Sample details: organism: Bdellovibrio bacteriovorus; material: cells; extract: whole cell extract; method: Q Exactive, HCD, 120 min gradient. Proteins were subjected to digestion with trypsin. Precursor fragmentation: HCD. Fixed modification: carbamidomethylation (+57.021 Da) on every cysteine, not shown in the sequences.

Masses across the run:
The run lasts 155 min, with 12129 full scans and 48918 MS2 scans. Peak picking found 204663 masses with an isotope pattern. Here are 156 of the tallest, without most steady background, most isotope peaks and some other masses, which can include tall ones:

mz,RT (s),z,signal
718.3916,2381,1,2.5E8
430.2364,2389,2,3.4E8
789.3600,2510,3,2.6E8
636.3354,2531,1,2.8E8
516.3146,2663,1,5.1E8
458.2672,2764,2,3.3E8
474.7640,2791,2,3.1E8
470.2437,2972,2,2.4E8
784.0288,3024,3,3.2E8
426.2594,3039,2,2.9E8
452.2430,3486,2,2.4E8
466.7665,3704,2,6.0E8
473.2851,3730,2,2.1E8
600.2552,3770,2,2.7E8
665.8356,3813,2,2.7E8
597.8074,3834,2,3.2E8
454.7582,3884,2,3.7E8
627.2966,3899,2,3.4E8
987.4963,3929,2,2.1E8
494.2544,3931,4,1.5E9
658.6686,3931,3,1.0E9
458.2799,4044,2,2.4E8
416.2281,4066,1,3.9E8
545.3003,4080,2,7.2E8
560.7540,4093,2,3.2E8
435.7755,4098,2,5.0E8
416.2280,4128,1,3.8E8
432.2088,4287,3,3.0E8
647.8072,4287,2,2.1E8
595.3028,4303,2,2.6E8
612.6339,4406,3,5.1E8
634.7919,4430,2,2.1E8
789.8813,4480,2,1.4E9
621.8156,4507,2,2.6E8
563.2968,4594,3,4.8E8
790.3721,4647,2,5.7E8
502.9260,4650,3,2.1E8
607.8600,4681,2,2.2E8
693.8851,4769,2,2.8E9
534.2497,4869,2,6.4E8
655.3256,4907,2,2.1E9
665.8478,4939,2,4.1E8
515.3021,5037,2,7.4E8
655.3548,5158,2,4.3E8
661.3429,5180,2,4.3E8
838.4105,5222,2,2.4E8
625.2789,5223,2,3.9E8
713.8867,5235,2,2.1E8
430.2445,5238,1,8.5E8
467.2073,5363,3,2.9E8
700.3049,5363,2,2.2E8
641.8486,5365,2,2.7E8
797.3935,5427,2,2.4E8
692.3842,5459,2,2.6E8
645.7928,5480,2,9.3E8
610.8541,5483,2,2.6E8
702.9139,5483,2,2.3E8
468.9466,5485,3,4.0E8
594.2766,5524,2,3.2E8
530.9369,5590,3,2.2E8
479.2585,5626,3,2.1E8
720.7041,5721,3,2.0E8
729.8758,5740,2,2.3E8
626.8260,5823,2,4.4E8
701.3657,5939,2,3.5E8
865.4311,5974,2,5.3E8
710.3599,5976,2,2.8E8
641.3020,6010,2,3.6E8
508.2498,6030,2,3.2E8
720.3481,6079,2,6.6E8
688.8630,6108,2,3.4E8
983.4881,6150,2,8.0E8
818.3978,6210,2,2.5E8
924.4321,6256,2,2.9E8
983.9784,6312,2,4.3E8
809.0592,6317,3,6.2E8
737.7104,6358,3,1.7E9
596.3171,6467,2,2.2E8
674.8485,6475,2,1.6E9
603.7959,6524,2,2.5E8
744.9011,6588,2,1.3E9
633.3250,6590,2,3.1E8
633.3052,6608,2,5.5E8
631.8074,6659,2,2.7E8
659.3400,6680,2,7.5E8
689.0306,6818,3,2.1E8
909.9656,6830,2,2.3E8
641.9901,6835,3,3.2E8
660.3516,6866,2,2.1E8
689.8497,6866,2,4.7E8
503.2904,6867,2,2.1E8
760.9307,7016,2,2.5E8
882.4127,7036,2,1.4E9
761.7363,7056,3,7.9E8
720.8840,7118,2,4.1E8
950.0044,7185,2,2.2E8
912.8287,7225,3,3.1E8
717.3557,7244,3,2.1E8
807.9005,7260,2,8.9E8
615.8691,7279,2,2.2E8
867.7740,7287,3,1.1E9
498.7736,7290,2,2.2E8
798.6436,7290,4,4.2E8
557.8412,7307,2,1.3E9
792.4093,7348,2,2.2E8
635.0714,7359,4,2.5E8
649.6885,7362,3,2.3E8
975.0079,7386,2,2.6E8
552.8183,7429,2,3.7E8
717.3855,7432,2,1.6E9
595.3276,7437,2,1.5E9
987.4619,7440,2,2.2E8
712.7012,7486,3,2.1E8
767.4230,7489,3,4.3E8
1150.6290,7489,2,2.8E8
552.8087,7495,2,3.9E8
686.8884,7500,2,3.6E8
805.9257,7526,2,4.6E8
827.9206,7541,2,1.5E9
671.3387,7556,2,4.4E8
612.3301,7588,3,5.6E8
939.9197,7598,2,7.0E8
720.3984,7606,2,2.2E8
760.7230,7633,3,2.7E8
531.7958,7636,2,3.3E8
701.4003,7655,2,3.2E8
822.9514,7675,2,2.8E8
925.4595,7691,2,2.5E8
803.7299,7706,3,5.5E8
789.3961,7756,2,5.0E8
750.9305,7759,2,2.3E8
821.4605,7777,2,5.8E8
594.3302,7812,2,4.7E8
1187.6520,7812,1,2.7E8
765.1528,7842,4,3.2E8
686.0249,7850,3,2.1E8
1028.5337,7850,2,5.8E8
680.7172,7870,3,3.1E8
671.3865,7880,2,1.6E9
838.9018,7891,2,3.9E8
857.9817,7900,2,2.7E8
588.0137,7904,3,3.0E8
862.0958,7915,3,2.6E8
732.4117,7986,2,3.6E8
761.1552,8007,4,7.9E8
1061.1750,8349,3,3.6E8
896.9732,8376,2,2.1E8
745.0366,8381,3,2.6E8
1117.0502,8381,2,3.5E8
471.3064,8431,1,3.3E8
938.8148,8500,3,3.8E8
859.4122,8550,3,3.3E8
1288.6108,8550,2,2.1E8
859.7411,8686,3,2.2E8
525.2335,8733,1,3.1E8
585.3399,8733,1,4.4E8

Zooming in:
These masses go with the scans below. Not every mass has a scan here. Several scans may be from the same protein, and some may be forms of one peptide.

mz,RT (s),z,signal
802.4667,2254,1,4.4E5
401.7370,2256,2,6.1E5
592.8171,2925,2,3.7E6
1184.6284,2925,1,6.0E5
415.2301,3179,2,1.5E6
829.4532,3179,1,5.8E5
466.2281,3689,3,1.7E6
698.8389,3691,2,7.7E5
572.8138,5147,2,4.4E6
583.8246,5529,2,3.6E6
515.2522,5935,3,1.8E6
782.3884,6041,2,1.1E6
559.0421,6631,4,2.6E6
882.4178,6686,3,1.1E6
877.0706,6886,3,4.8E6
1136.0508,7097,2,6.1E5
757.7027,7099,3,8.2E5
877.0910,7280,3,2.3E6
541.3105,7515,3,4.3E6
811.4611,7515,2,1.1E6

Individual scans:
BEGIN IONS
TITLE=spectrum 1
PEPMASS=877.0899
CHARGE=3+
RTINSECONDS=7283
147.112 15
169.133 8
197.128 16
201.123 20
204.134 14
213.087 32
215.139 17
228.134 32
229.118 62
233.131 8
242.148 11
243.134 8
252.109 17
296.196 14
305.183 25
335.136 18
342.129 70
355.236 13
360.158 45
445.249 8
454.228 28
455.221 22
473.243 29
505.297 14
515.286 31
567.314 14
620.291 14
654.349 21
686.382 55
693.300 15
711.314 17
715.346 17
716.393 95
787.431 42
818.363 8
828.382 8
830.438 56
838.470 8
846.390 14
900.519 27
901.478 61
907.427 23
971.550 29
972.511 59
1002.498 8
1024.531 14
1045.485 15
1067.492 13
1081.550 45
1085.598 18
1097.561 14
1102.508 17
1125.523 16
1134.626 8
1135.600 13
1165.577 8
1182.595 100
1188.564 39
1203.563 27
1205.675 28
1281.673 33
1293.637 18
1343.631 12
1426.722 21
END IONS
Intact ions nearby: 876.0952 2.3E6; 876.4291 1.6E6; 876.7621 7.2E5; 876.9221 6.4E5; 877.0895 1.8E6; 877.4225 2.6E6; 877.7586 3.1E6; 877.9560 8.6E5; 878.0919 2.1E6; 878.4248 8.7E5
Peptide call: AGVLGGEMMAQGTPDELAANPNSLTGK
Probability: 99%
Source protein: UvrABC system protein A (B9G79_07030, A0A1Z3N784)
Ions assigned: 147.112 [y1]; 201.123 [y4-NH3 2+]; 204.134 [y2]; 228.134 [b3]; 305.183 [y3]; 342.129 [int. PDE]; 505.297 [y5]; 715.346 [b8]; 716.393 [y7]; 828.382 [b9-H2O]; 830.438 [y8]; 846.390 [b9]; 901.478 [y9]; 972.511 [y10]; 1045.485 [b11]; 1085.598 [y11]; 1102.508 [b12]; 1203.563 [b13]; 1426.722 [y14]

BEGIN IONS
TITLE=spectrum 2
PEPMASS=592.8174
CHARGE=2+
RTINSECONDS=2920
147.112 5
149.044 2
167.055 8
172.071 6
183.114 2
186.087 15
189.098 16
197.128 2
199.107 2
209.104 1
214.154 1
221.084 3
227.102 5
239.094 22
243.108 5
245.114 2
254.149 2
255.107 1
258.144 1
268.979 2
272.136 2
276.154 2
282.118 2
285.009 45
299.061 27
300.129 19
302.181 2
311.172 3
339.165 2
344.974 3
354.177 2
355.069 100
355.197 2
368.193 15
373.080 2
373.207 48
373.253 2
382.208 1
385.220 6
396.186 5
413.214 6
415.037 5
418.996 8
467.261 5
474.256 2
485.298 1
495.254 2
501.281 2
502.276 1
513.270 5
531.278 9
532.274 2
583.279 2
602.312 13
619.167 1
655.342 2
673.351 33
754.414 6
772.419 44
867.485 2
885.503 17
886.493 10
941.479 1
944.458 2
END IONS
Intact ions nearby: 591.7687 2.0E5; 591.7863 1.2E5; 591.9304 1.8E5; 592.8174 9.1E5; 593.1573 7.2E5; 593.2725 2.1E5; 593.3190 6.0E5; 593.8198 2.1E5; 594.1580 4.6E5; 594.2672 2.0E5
Peptide call: GGGQIVAAGTPEK
Probability: 99%
Source protein: UvrABC system protein A (B9G79_07030, A0A1Z3N784)
Ions assigned: 147.112 [y1]; 172.071 [b3]; 186.087 [int. GQ]; 199.107 [int. TP]; 227.102 [int. PE]; 243.108 [int. GGQ]; 258.144 [y2-H2O]; 272.136 [a4]; 276.154 [y2]; 282.118 [b4-H2O]; 300.129 [b4]; 355.197 [y3-H2O]; 373.207 [y3]; 385.220 [a5]; 396.186 [b5-NH3]; 413.214 [b5]; 474.256 [y4]; 495.254 [b6-NH3]; 513.270 [y5-H2O]; 531.278 [y5]; 602.312 [y6]; 655.342 [y7-H2O]; 673.351 [y7]; 754.414 [y8-H2O]; 772.419 [y8]; 867.485 [y9-H2O]; 885.503 [y9]

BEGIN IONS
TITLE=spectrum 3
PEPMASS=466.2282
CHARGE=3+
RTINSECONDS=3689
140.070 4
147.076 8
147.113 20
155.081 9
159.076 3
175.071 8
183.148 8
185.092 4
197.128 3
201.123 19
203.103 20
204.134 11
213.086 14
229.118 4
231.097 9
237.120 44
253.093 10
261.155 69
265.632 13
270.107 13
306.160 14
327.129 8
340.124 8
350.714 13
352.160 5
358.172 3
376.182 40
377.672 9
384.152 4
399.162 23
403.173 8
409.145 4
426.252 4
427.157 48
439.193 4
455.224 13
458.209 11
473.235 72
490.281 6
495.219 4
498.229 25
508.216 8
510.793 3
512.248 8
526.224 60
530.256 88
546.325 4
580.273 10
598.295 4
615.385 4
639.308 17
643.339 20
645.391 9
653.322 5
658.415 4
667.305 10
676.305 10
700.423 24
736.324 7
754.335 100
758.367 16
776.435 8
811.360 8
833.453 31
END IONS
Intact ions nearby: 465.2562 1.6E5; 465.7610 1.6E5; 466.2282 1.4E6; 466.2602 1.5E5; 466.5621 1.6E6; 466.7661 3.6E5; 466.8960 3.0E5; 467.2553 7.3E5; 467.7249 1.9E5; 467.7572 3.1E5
Peptide call: SSDHVIDLGPDGGK
Probability: 99%
Source protein: UvrABC system protein A (B9G79_07030, A0A1Z3N784)
Ions assigned: 147.076 [a2]; 147.113 [y1]; 155.081 [int. GP]; 175.071 [b2]; 185.092 [int. PD-CO]; 201.123 [int. ID-CO]; 204.134 [y2]; 213.086 [int. PD]; 229.118 [int. ID]; 237.120 [y5 2+]; 253.093 [int. DH]; 261.155 [y3]; 265.632 [y6 2+]; 270.107 [int. GPD]; 327.129 [int. GPDG]; 340.124 [int. SDH]; 352.160 [int. DHV]; 358.172 [y4-H2O]; 376.182 [y4]; 377.672 [b7 2+]; 399.162 [a4]; 409.145 [b4-H2O]; 427.157 [b4]; 439.193 [int. SDHV]; 455.224 [y5-H2O]; 473.235 [y5]; 498.229 [a5]; 508.216 [b5-H2O]; 512.248 [y6-H2O]; 526.224 [b5]; 530.256 [y6]; 639.308 [b6]; 643.339 [y7]; 736.324 [b7-H2O]; 754.335 [b7]; 758.367 [y8]
Probable second peptide in the scan: VGMVNTLAK, charge 2, m/z 466.77; its peaks: 546.325 [y5]; 645.391 [y6]; 776.435 [y7]; 833.453 [y8]

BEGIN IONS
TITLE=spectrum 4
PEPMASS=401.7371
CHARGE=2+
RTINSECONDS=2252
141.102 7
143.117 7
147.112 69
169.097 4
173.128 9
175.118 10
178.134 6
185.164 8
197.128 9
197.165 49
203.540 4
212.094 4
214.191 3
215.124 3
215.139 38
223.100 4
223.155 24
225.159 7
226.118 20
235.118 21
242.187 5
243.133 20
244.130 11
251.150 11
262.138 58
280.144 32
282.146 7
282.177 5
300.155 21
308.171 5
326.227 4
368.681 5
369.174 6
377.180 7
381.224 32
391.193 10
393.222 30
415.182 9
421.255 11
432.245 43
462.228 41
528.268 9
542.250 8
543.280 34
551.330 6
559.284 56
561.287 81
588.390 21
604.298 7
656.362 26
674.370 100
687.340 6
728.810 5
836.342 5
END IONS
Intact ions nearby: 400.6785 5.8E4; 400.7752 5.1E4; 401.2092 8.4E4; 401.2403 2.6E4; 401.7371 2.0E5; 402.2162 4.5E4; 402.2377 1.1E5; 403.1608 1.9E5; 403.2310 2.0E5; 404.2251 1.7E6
Peptide call: KIEGLDK
Probability: 95%
Source protein: UvrABC system protein A (B9G79_07030, A0A1Z3N784)
Ions assigned: 147.112 [y1]; 214.191 [a2]; 215.139 [int. IE-CO]; 225.159 [b2-NH3]; 242.187 [b2]; 243.133 [int. IE]; 244.130 [y2-H2O]; 262.138 [y2]; 282.146 [int. IEG-H2O]; 300.155 [int. IEG]; 393.222 [prec-NH3 2+]; 415.182 [int. EGLD]; 432.245 [y4]; 543.280 [y5-H2O]; 561.287 [y5]; 656.362 [b6]; 674.370 [y6]

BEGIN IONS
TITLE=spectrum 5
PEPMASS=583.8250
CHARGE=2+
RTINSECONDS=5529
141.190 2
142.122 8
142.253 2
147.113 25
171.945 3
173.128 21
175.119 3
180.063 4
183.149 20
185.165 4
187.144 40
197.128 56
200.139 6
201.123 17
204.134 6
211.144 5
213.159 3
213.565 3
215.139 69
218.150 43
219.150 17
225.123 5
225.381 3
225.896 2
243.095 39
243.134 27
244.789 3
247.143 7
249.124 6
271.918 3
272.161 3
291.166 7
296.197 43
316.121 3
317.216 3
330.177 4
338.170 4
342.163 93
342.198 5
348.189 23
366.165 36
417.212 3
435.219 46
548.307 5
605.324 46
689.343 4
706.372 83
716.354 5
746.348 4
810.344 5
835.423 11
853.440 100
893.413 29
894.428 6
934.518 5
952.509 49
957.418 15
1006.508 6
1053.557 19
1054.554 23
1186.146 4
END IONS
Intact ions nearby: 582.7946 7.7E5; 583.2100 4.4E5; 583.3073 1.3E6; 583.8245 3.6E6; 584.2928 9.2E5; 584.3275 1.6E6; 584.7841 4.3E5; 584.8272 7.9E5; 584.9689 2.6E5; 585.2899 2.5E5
Peptide call: ITVFTGLSGSGK
Probability: 99%
Source protein: UvrABC system protein A (B9G79_07030, A0A1Z3N784)
Ions assigned: 147.113 [y1]; 173.128 [int. TV-CO]; 187.144 [a2]; 197.128 [b2-H2O]; 201.123 [int. TV]; 204.134 [y2]; 215.139 [b2]; 219.150 [int. VF-CO]; 247.143 [int. VF]; 249.124 [int. FT]; 272.161 [int. TGL]; 291.166 [y3]; 296.197 [b3-H2O]; 330.177 [y4-H2O]; 348.189 [y4]; 417.212 [y5-H2O]; 435.219 [y5]; 548.307 [y6]; 605.324 [y7]; 689.343 [y8-NH3]; 706.372 [y8]; 835.423 [y9-H2O]; 853.440 [y9]; 952.509 [y10]; 1053.557 [y11]; 1054.554 [y11 isotope]

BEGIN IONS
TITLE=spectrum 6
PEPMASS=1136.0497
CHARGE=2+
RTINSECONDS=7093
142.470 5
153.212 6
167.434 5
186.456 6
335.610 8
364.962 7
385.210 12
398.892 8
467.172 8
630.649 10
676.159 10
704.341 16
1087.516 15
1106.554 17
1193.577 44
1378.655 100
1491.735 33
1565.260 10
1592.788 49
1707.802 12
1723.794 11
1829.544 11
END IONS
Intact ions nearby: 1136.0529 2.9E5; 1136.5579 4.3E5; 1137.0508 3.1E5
Peptide call: VGLDYMTLGQSSTTLSGGEAQR
Probability: 90%
Source protein: UvrABC system protein A (B9G79_07030, A0A1Z3N784)
Ions assigned: 385.210 [b4]; 704.341 [y7]; 1106.554 [y11]; 1193.577 [y12]; 1378.655 [y14]; 1491.735 [y15]; 1592.788 [y16]; 1723.794 [y17]

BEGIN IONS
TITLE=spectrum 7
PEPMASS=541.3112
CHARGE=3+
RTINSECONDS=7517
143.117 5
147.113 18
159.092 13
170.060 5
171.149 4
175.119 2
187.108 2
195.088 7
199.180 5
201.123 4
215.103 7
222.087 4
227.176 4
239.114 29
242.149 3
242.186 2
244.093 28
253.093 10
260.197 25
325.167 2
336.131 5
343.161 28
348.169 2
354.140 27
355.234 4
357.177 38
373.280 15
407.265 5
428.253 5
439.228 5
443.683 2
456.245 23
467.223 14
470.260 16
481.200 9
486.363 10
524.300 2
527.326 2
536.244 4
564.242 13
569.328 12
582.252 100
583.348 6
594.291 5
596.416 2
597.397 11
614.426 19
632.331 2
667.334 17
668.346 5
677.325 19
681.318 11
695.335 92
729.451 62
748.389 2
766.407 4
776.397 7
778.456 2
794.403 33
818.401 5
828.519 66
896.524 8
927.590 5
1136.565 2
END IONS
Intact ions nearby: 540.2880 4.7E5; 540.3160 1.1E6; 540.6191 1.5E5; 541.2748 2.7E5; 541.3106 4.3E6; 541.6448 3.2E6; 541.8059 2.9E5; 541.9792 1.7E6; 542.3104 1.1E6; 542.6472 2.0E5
Peptide call: THDIDLVVDQLILK
Probability: 99%
Source protein: UvrABC system protein A (B9G79_07030, A0A1Z3N784)
Ions assigned: 147.113 [y1]; 187.108 [int. VD-CO]; 199.180 [int. LI-CO]; 215.103 [int. VD]; 227.176 [int. LI]; 239.114 [b2]; 242.149 [int. QL]; 242.186 [y2-H2O]; 244.093 [int. DQ]; 253.093 [int. HD]; 260.197 [y2]; 336.131 [b3-H2O]; 343.161 [int. VDQ]; 348.169 [b6 2+]; 354.140 [b3]; 355.234 [int. QLI]; 357.177 [int. DQL]; 373.280 [y3]; 439.228 [a4]; 456.245 [int. VDQL]; 467.223 [b4]; 470.260 [int. DQLI]; 486.363 [y4]; 564.242 [b5-H2O]; 582.252 [b5]; 597.397 [y5-NH3]; 614.426 [y5]; 677.325 [b6-H2O]; 695.335 [b6]; 729.451 [y6]; 766.407 [a7]; 776.397 [b7-H2O]; 794.403 [b7]; 828.519 [y7]; 927.590 [y8]; 1136.565 [b10]

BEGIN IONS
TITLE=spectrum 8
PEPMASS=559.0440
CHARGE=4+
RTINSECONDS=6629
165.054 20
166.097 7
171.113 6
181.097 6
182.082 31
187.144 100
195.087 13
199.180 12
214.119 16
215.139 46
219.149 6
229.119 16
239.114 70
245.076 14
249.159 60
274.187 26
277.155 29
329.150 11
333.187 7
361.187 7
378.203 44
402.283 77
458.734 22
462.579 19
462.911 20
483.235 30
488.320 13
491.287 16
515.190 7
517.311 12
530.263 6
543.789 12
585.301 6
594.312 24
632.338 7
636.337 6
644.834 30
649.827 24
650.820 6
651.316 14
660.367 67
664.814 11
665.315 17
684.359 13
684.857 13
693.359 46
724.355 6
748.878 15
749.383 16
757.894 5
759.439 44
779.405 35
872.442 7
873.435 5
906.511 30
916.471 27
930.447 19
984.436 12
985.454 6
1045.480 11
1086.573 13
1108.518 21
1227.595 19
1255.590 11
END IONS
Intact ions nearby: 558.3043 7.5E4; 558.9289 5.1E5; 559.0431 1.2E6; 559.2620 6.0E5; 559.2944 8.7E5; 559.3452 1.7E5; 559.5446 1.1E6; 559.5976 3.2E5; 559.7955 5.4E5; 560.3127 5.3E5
Peptide call: TLYILDEPTTGLHFDDVRK
Probability: 99%
Source protein: UvrABC system protein A (B9G79_07030, A0A1Z3N784)
Ions assigned: 171.113 [int. GL]; 187.144 [a2]; 215.139 [b2]; 229.119 [int. LD]; 245.076 [int. DE]; 249.159 [int. LY-CO]; 277.155 [int. LY]; 378.203 [b3]; 402.283 [y3]; 458.734 [y7 2+]; 462.579 [y12 3+]; 462.911 [y12 3+ isotope]; 491.287 [b4]; 515.190 [int. HFDD]; 517.311 [y4]; 543.789 [y9 2+]; 585.301 [y10-H2O 2+]; 594.312 [y10 2+]; 632.338 [y5]; 644.834 [y11 2+]; 684.359 [y12-H2O 2+]; 684.857 [y12-NH3 2+]; 693.359 [y12 2+]; 748.878 [y13-H2O 2+]; 749.383 [y13-H2O 2+ isotope]; 757.894 [y13 2+]; 779.405 [y6]; 916.471 [y7]; 1086.573 [y9]

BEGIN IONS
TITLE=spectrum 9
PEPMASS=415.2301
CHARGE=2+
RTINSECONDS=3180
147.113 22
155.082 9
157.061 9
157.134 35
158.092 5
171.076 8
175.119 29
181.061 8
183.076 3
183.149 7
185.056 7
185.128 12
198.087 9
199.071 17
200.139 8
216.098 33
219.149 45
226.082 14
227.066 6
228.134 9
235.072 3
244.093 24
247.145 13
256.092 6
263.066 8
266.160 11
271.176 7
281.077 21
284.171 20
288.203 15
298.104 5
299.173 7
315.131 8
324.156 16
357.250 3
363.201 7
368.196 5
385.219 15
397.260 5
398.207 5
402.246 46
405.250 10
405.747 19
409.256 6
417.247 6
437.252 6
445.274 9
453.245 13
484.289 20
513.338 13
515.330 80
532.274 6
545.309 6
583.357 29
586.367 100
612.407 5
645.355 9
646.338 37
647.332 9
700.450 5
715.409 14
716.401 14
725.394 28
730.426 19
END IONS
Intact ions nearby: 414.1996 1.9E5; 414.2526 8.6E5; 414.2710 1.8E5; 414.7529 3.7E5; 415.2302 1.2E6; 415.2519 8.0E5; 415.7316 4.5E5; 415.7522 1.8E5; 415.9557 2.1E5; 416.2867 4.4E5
Peptide call: NEALNIR
Probability: 99%
Source protein: UvrABC system protein A (B9G79_07030, A0A1Z3N784)
Ions assigned: 157.134 [int. AL-CO]; 158.092 [y1-NH3]; 175.119 [y1]; 185.128 [int. AL]; 200.139 [int. LN-CO]; 216.098 [a2]; 226.082 [b2-H2O]; 227.066 [b2-NH3]; 228.134 [int. LN]; 244.093 [b2]; 271.176 [y2-NH3]; 288.203 [y2]; 298.104 [b3-NH3]; 299.173 [int. ALN]; 315.131 [b3]; 385.219 [y3-NH3]; 402.246 [y3]; 515.330 [y4]; 586.367 [y5]; 715.409 [y6]

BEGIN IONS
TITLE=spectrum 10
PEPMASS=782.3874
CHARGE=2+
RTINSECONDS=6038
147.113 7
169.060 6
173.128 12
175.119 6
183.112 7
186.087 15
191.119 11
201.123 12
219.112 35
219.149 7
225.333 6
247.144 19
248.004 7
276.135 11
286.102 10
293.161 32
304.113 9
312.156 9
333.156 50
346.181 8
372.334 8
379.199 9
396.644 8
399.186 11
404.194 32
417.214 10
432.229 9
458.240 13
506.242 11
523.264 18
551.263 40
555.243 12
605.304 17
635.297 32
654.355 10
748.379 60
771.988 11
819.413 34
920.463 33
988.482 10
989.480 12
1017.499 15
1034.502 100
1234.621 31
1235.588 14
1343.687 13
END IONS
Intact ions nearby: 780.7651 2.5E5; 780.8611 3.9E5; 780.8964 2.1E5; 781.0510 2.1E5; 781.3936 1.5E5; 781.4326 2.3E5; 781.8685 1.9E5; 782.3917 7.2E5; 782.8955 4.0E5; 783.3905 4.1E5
Peptide call: LSESINTALSMANGR
Probability: 60%
Not ruled out: LSESINTAISMANGR (confidence 30%)
Leucine and isoleucine cannot be told apart here.
Source protein: UvrABC system protein A (B9G79_07030, A0A1Z3N784)
Ions assigned under the best match: 173.128 [a2]; 175.119 [y1]; 183.112 [b2-H2O]; 186.087 [int. AN]; 201.123 [b2]; 286.102 [int. SES-H2O]; 304.113 [int. SES]; 312.156 [b3-H2O]; 346.181 [y3]; 399.186 [b4-H2O]; 417.214 [y4]; 635.297 [y6]; 748.379 [y7]; 819.413 [y8]; 920.463 [y9]; 1034.502 [y10]; 1234.621 [y12]

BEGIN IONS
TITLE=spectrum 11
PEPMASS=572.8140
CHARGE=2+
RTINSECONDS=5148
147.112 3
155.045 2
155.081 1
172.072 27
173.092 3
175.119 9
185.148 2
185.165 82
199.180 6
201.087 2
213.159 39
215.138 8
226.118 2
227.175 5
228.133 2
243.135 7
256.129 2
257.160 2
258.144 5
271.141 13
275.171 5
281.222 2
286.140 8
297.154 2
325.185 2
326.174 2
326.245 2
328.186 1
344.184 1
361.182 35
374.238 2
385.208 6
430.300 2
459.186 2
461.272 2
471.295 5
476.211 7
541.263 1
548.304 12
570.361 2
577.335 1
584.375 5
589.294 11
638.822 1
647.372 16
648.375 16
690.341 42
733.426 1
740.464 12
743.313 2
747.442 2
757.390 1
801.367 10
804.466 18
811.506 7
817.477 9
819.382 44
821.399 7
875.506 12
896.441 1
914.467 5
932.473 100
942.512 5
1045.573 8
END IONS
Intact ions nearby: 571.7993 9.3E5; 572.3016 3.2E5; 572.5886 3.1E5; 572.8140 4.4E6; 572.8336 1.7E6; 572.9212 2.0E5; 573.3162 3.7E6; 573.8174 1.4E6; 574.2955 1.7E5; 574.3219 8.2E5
Peptide call: VIIETLDGER
Probability: 99%
Source protein: UvrABC system protein A (B9G79_07030, A0A1Z3N784)
Ions assigned: 175.119 [y1]; 185.165 [a2]; 199.180 [int. II-CO]; 213.159 [b2]; 215.138 [int. TL]; 227.175 [int. II]; 243.135 [int. IE]; 286.140 [y5-H2O 2+]; 326.245 [b3]; 344.184 [int. IET]; 361.182 [y3]; 459.186 [y4-NH3]; 476.211 [y4]; 589.294 [y5]; 690.341 [y6]; 801.367 [y7-H2O]; 819.382 [y7]; 914.467 [y8-H2O]; 932.473 [y8]
Probable second peptide in the scan: VLDGIVSSVQK, charge 2, m/z 572.83; its peaks: 147.112 [y1]; 275.171 [y2]; 328.186 [b3]; 374.238 [y3]; 385.208 [b4]; 461.272 [y4]; 548.304 [y5]; 647.372 [y6]; 817.477 [y8]

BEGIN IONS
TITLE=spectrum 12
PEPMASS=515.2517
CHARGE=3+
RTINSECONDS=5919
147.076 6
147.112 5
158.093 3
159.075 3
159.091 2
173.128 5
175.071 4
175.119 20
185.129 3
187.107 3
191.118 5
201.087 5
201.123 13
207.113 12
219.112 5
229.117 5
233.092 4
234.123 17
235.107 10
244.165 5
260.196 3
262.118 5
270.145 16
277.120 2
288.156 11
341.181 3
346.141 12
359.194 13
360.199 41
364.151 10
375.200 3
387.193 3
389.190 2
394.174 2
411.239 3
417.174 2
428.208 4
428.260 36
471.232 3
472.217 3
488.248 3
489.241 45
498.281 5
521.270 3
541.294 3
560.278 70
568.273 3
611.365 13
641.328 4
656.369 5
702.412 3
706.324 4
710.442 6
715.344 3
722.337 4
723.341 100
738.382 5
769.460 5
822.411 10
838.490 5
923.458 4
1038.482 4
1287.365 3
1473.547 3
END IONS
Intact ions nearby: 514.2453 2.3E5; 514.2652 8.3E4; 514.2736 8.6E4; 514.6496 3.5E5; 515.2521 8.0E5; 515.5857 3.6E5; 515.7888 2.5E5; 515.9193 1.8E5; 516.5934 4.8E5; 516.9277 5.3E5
Peptide call: SSLAFDTVYAEGQR
Probability: 99%
Source protein: UvrABC system protein A (B9G79_07030, A0A1Z3N784)
Ions assigned: 147.076 [a2]; 158.093 [y1-NH3]; 173.128 [int. SL-CO]; 175.071 [b2]; 175.119 [y1]; 185.129 [int. LA]; 191.118 [int. AF-CO]; 201.087 [int. AE]; 201.123 [int. SL]; 207.113 [int. YA-CO]; 219.112 [int. AF]; 235.107 [int. YA]; 270.145 [b3-H2O]; 288.156 [b3]; 341.181 [b4-H2O]; 346.141 [int. FDT-H2O]; 359.194 [b4]; 360.199 [y3]; 364.151 [int. FDT]; 471.232 [y4-H2O]; 472.217 [y4-NH3]; 488.248 [b5-H2O]; 489.241 [y4]; 560.278 [y5]; 722.337 [b7]; 723.341 [y6]; 822.411 [y7]; 923.458 [y8]; 1038.482 [y9]

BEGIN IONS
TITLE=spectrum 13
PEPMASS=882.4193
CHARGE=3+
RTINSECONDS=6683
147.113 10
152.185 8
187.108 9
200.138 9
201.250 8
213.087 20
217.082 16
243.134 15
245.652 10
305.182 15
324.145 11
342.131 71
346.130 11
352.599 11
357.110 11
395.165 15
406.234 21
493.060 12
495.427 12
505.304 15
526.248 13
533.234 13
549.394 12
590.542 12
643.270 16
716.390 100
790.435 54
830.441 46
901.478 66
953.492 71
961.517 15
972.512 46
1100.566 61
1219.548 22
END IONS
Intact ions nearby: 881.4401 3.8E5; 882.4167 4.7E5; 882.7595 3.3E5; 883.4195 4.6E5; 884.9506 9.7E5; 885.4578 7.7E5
Peptide call: AGVLGGEMM[Oxidation]AQGTPDELAANPNSLTGK
Probability: 45%
Not ruled out: AGVLGGEM[Oxidation]MAQGTPDELAANPNSLTGK (confidence 45%)
Same sequence; the site is what is uncertain.
Source protein: UvrABC system protein A (B9G79_07030, A0A1Z3N784)
Ions assigned under the best match: 147.113 [y1]; 187.108 [y2-NH3]; 200.138 [a3]; 305.182 [y3]; 342.131 [int. PDE]; 505.304 [y5]; 716.390 [y7]; 830.441 [y8]; 901.478 [y9]; 972.512 [y10]; 1219.548 [b13]

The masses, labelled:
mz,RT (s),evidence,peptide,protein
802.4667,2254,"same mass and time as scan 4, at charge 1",KIEGLDK,UvrABC system protein A (A0A1Z3N784)
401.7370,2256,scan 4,KIEGLDK,UvrABC system protein A (A0A1Z3N784)
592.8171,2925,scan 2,GGGQIVAAGTPEK,UvrABC system protein A (A0A1Z3N784)
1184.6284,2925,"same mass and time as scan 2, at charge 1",GGGQIVAAGTPEK,UvrABC system protein A (A0A1Z3N784)
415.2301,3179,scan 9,NEALNIR,UvrABC system protein A (A0A1Z3N784)
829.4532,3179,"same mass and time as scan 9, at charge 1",NEALNIR,UvrABC system protein A (A0A1Z3N784)
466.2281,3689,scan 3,SSDHVIDLGPDGGK,UvrABC system protein A (A0A1Z3N784)
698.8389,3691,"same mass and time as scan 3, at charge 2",SSDHVIDLGPDGGK,UvrABC system protein A (A0A1Z3N784)
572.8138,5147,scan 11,VIIETLDGER,UvrABC system protein A (A0A1Z3N784)
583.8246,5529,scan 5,ITVFTGLSGSGK,UvrABC system protein A (A0A1Z3N784)
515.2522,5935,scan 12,SSLAFDTVYAEGQR,UvrABC system protein A (A0A1Z3N784)
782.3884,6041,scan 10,LSESINTALSMANGR (I or L uncertain),UvrABC system protein A (A0A1Z3N784)
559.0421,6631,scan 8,TLYILDEPTTGLHFDDVRK,UvrABC system protein A (A0A1Z3N784)
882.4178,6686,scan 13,AGVLGGEMM[Oxidation]AQGTPDELAANPNSLTGK (site uncertain),UvrABC system protein A (A0A1Z3N784)
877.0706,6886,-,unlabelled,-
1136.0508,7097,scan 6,VGLDYMTLGQSSTTLSGGEAQR,UvrABC system protein A (A0A1Z3N784)
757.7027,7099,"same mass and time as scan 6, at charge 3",VGLDYMTLGQSSTTLSGGEAQR,UvrABC system protein A (A0A1Z3N784)
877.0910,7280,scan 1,AGVLGGEMMAQGTPDELAANPNSLTGK,UvrABC system protein A (A0A1Z3N784)
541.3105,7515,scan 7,THDIDLVVDQLILK,UvrABC system protein A (A0A1Z3N784)
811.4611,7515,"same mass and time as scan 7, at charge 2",THDIDLVVDQLILK,UvrABC system protein A (A0A1Z3N784)

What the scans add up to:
- Scans 1, 2, 3, 4, 5, 6, 7, 8, 9, 10, 11, 12 and 13: 12 peptides of UvrABC system protein A (B9G79_07030, A0A1Z3N784). These scans cover residues 30-55, 201-214, 221-245, 343-349, 491-517, 600-606, 741-762, 777-795 and 822-848 of its 866 residues.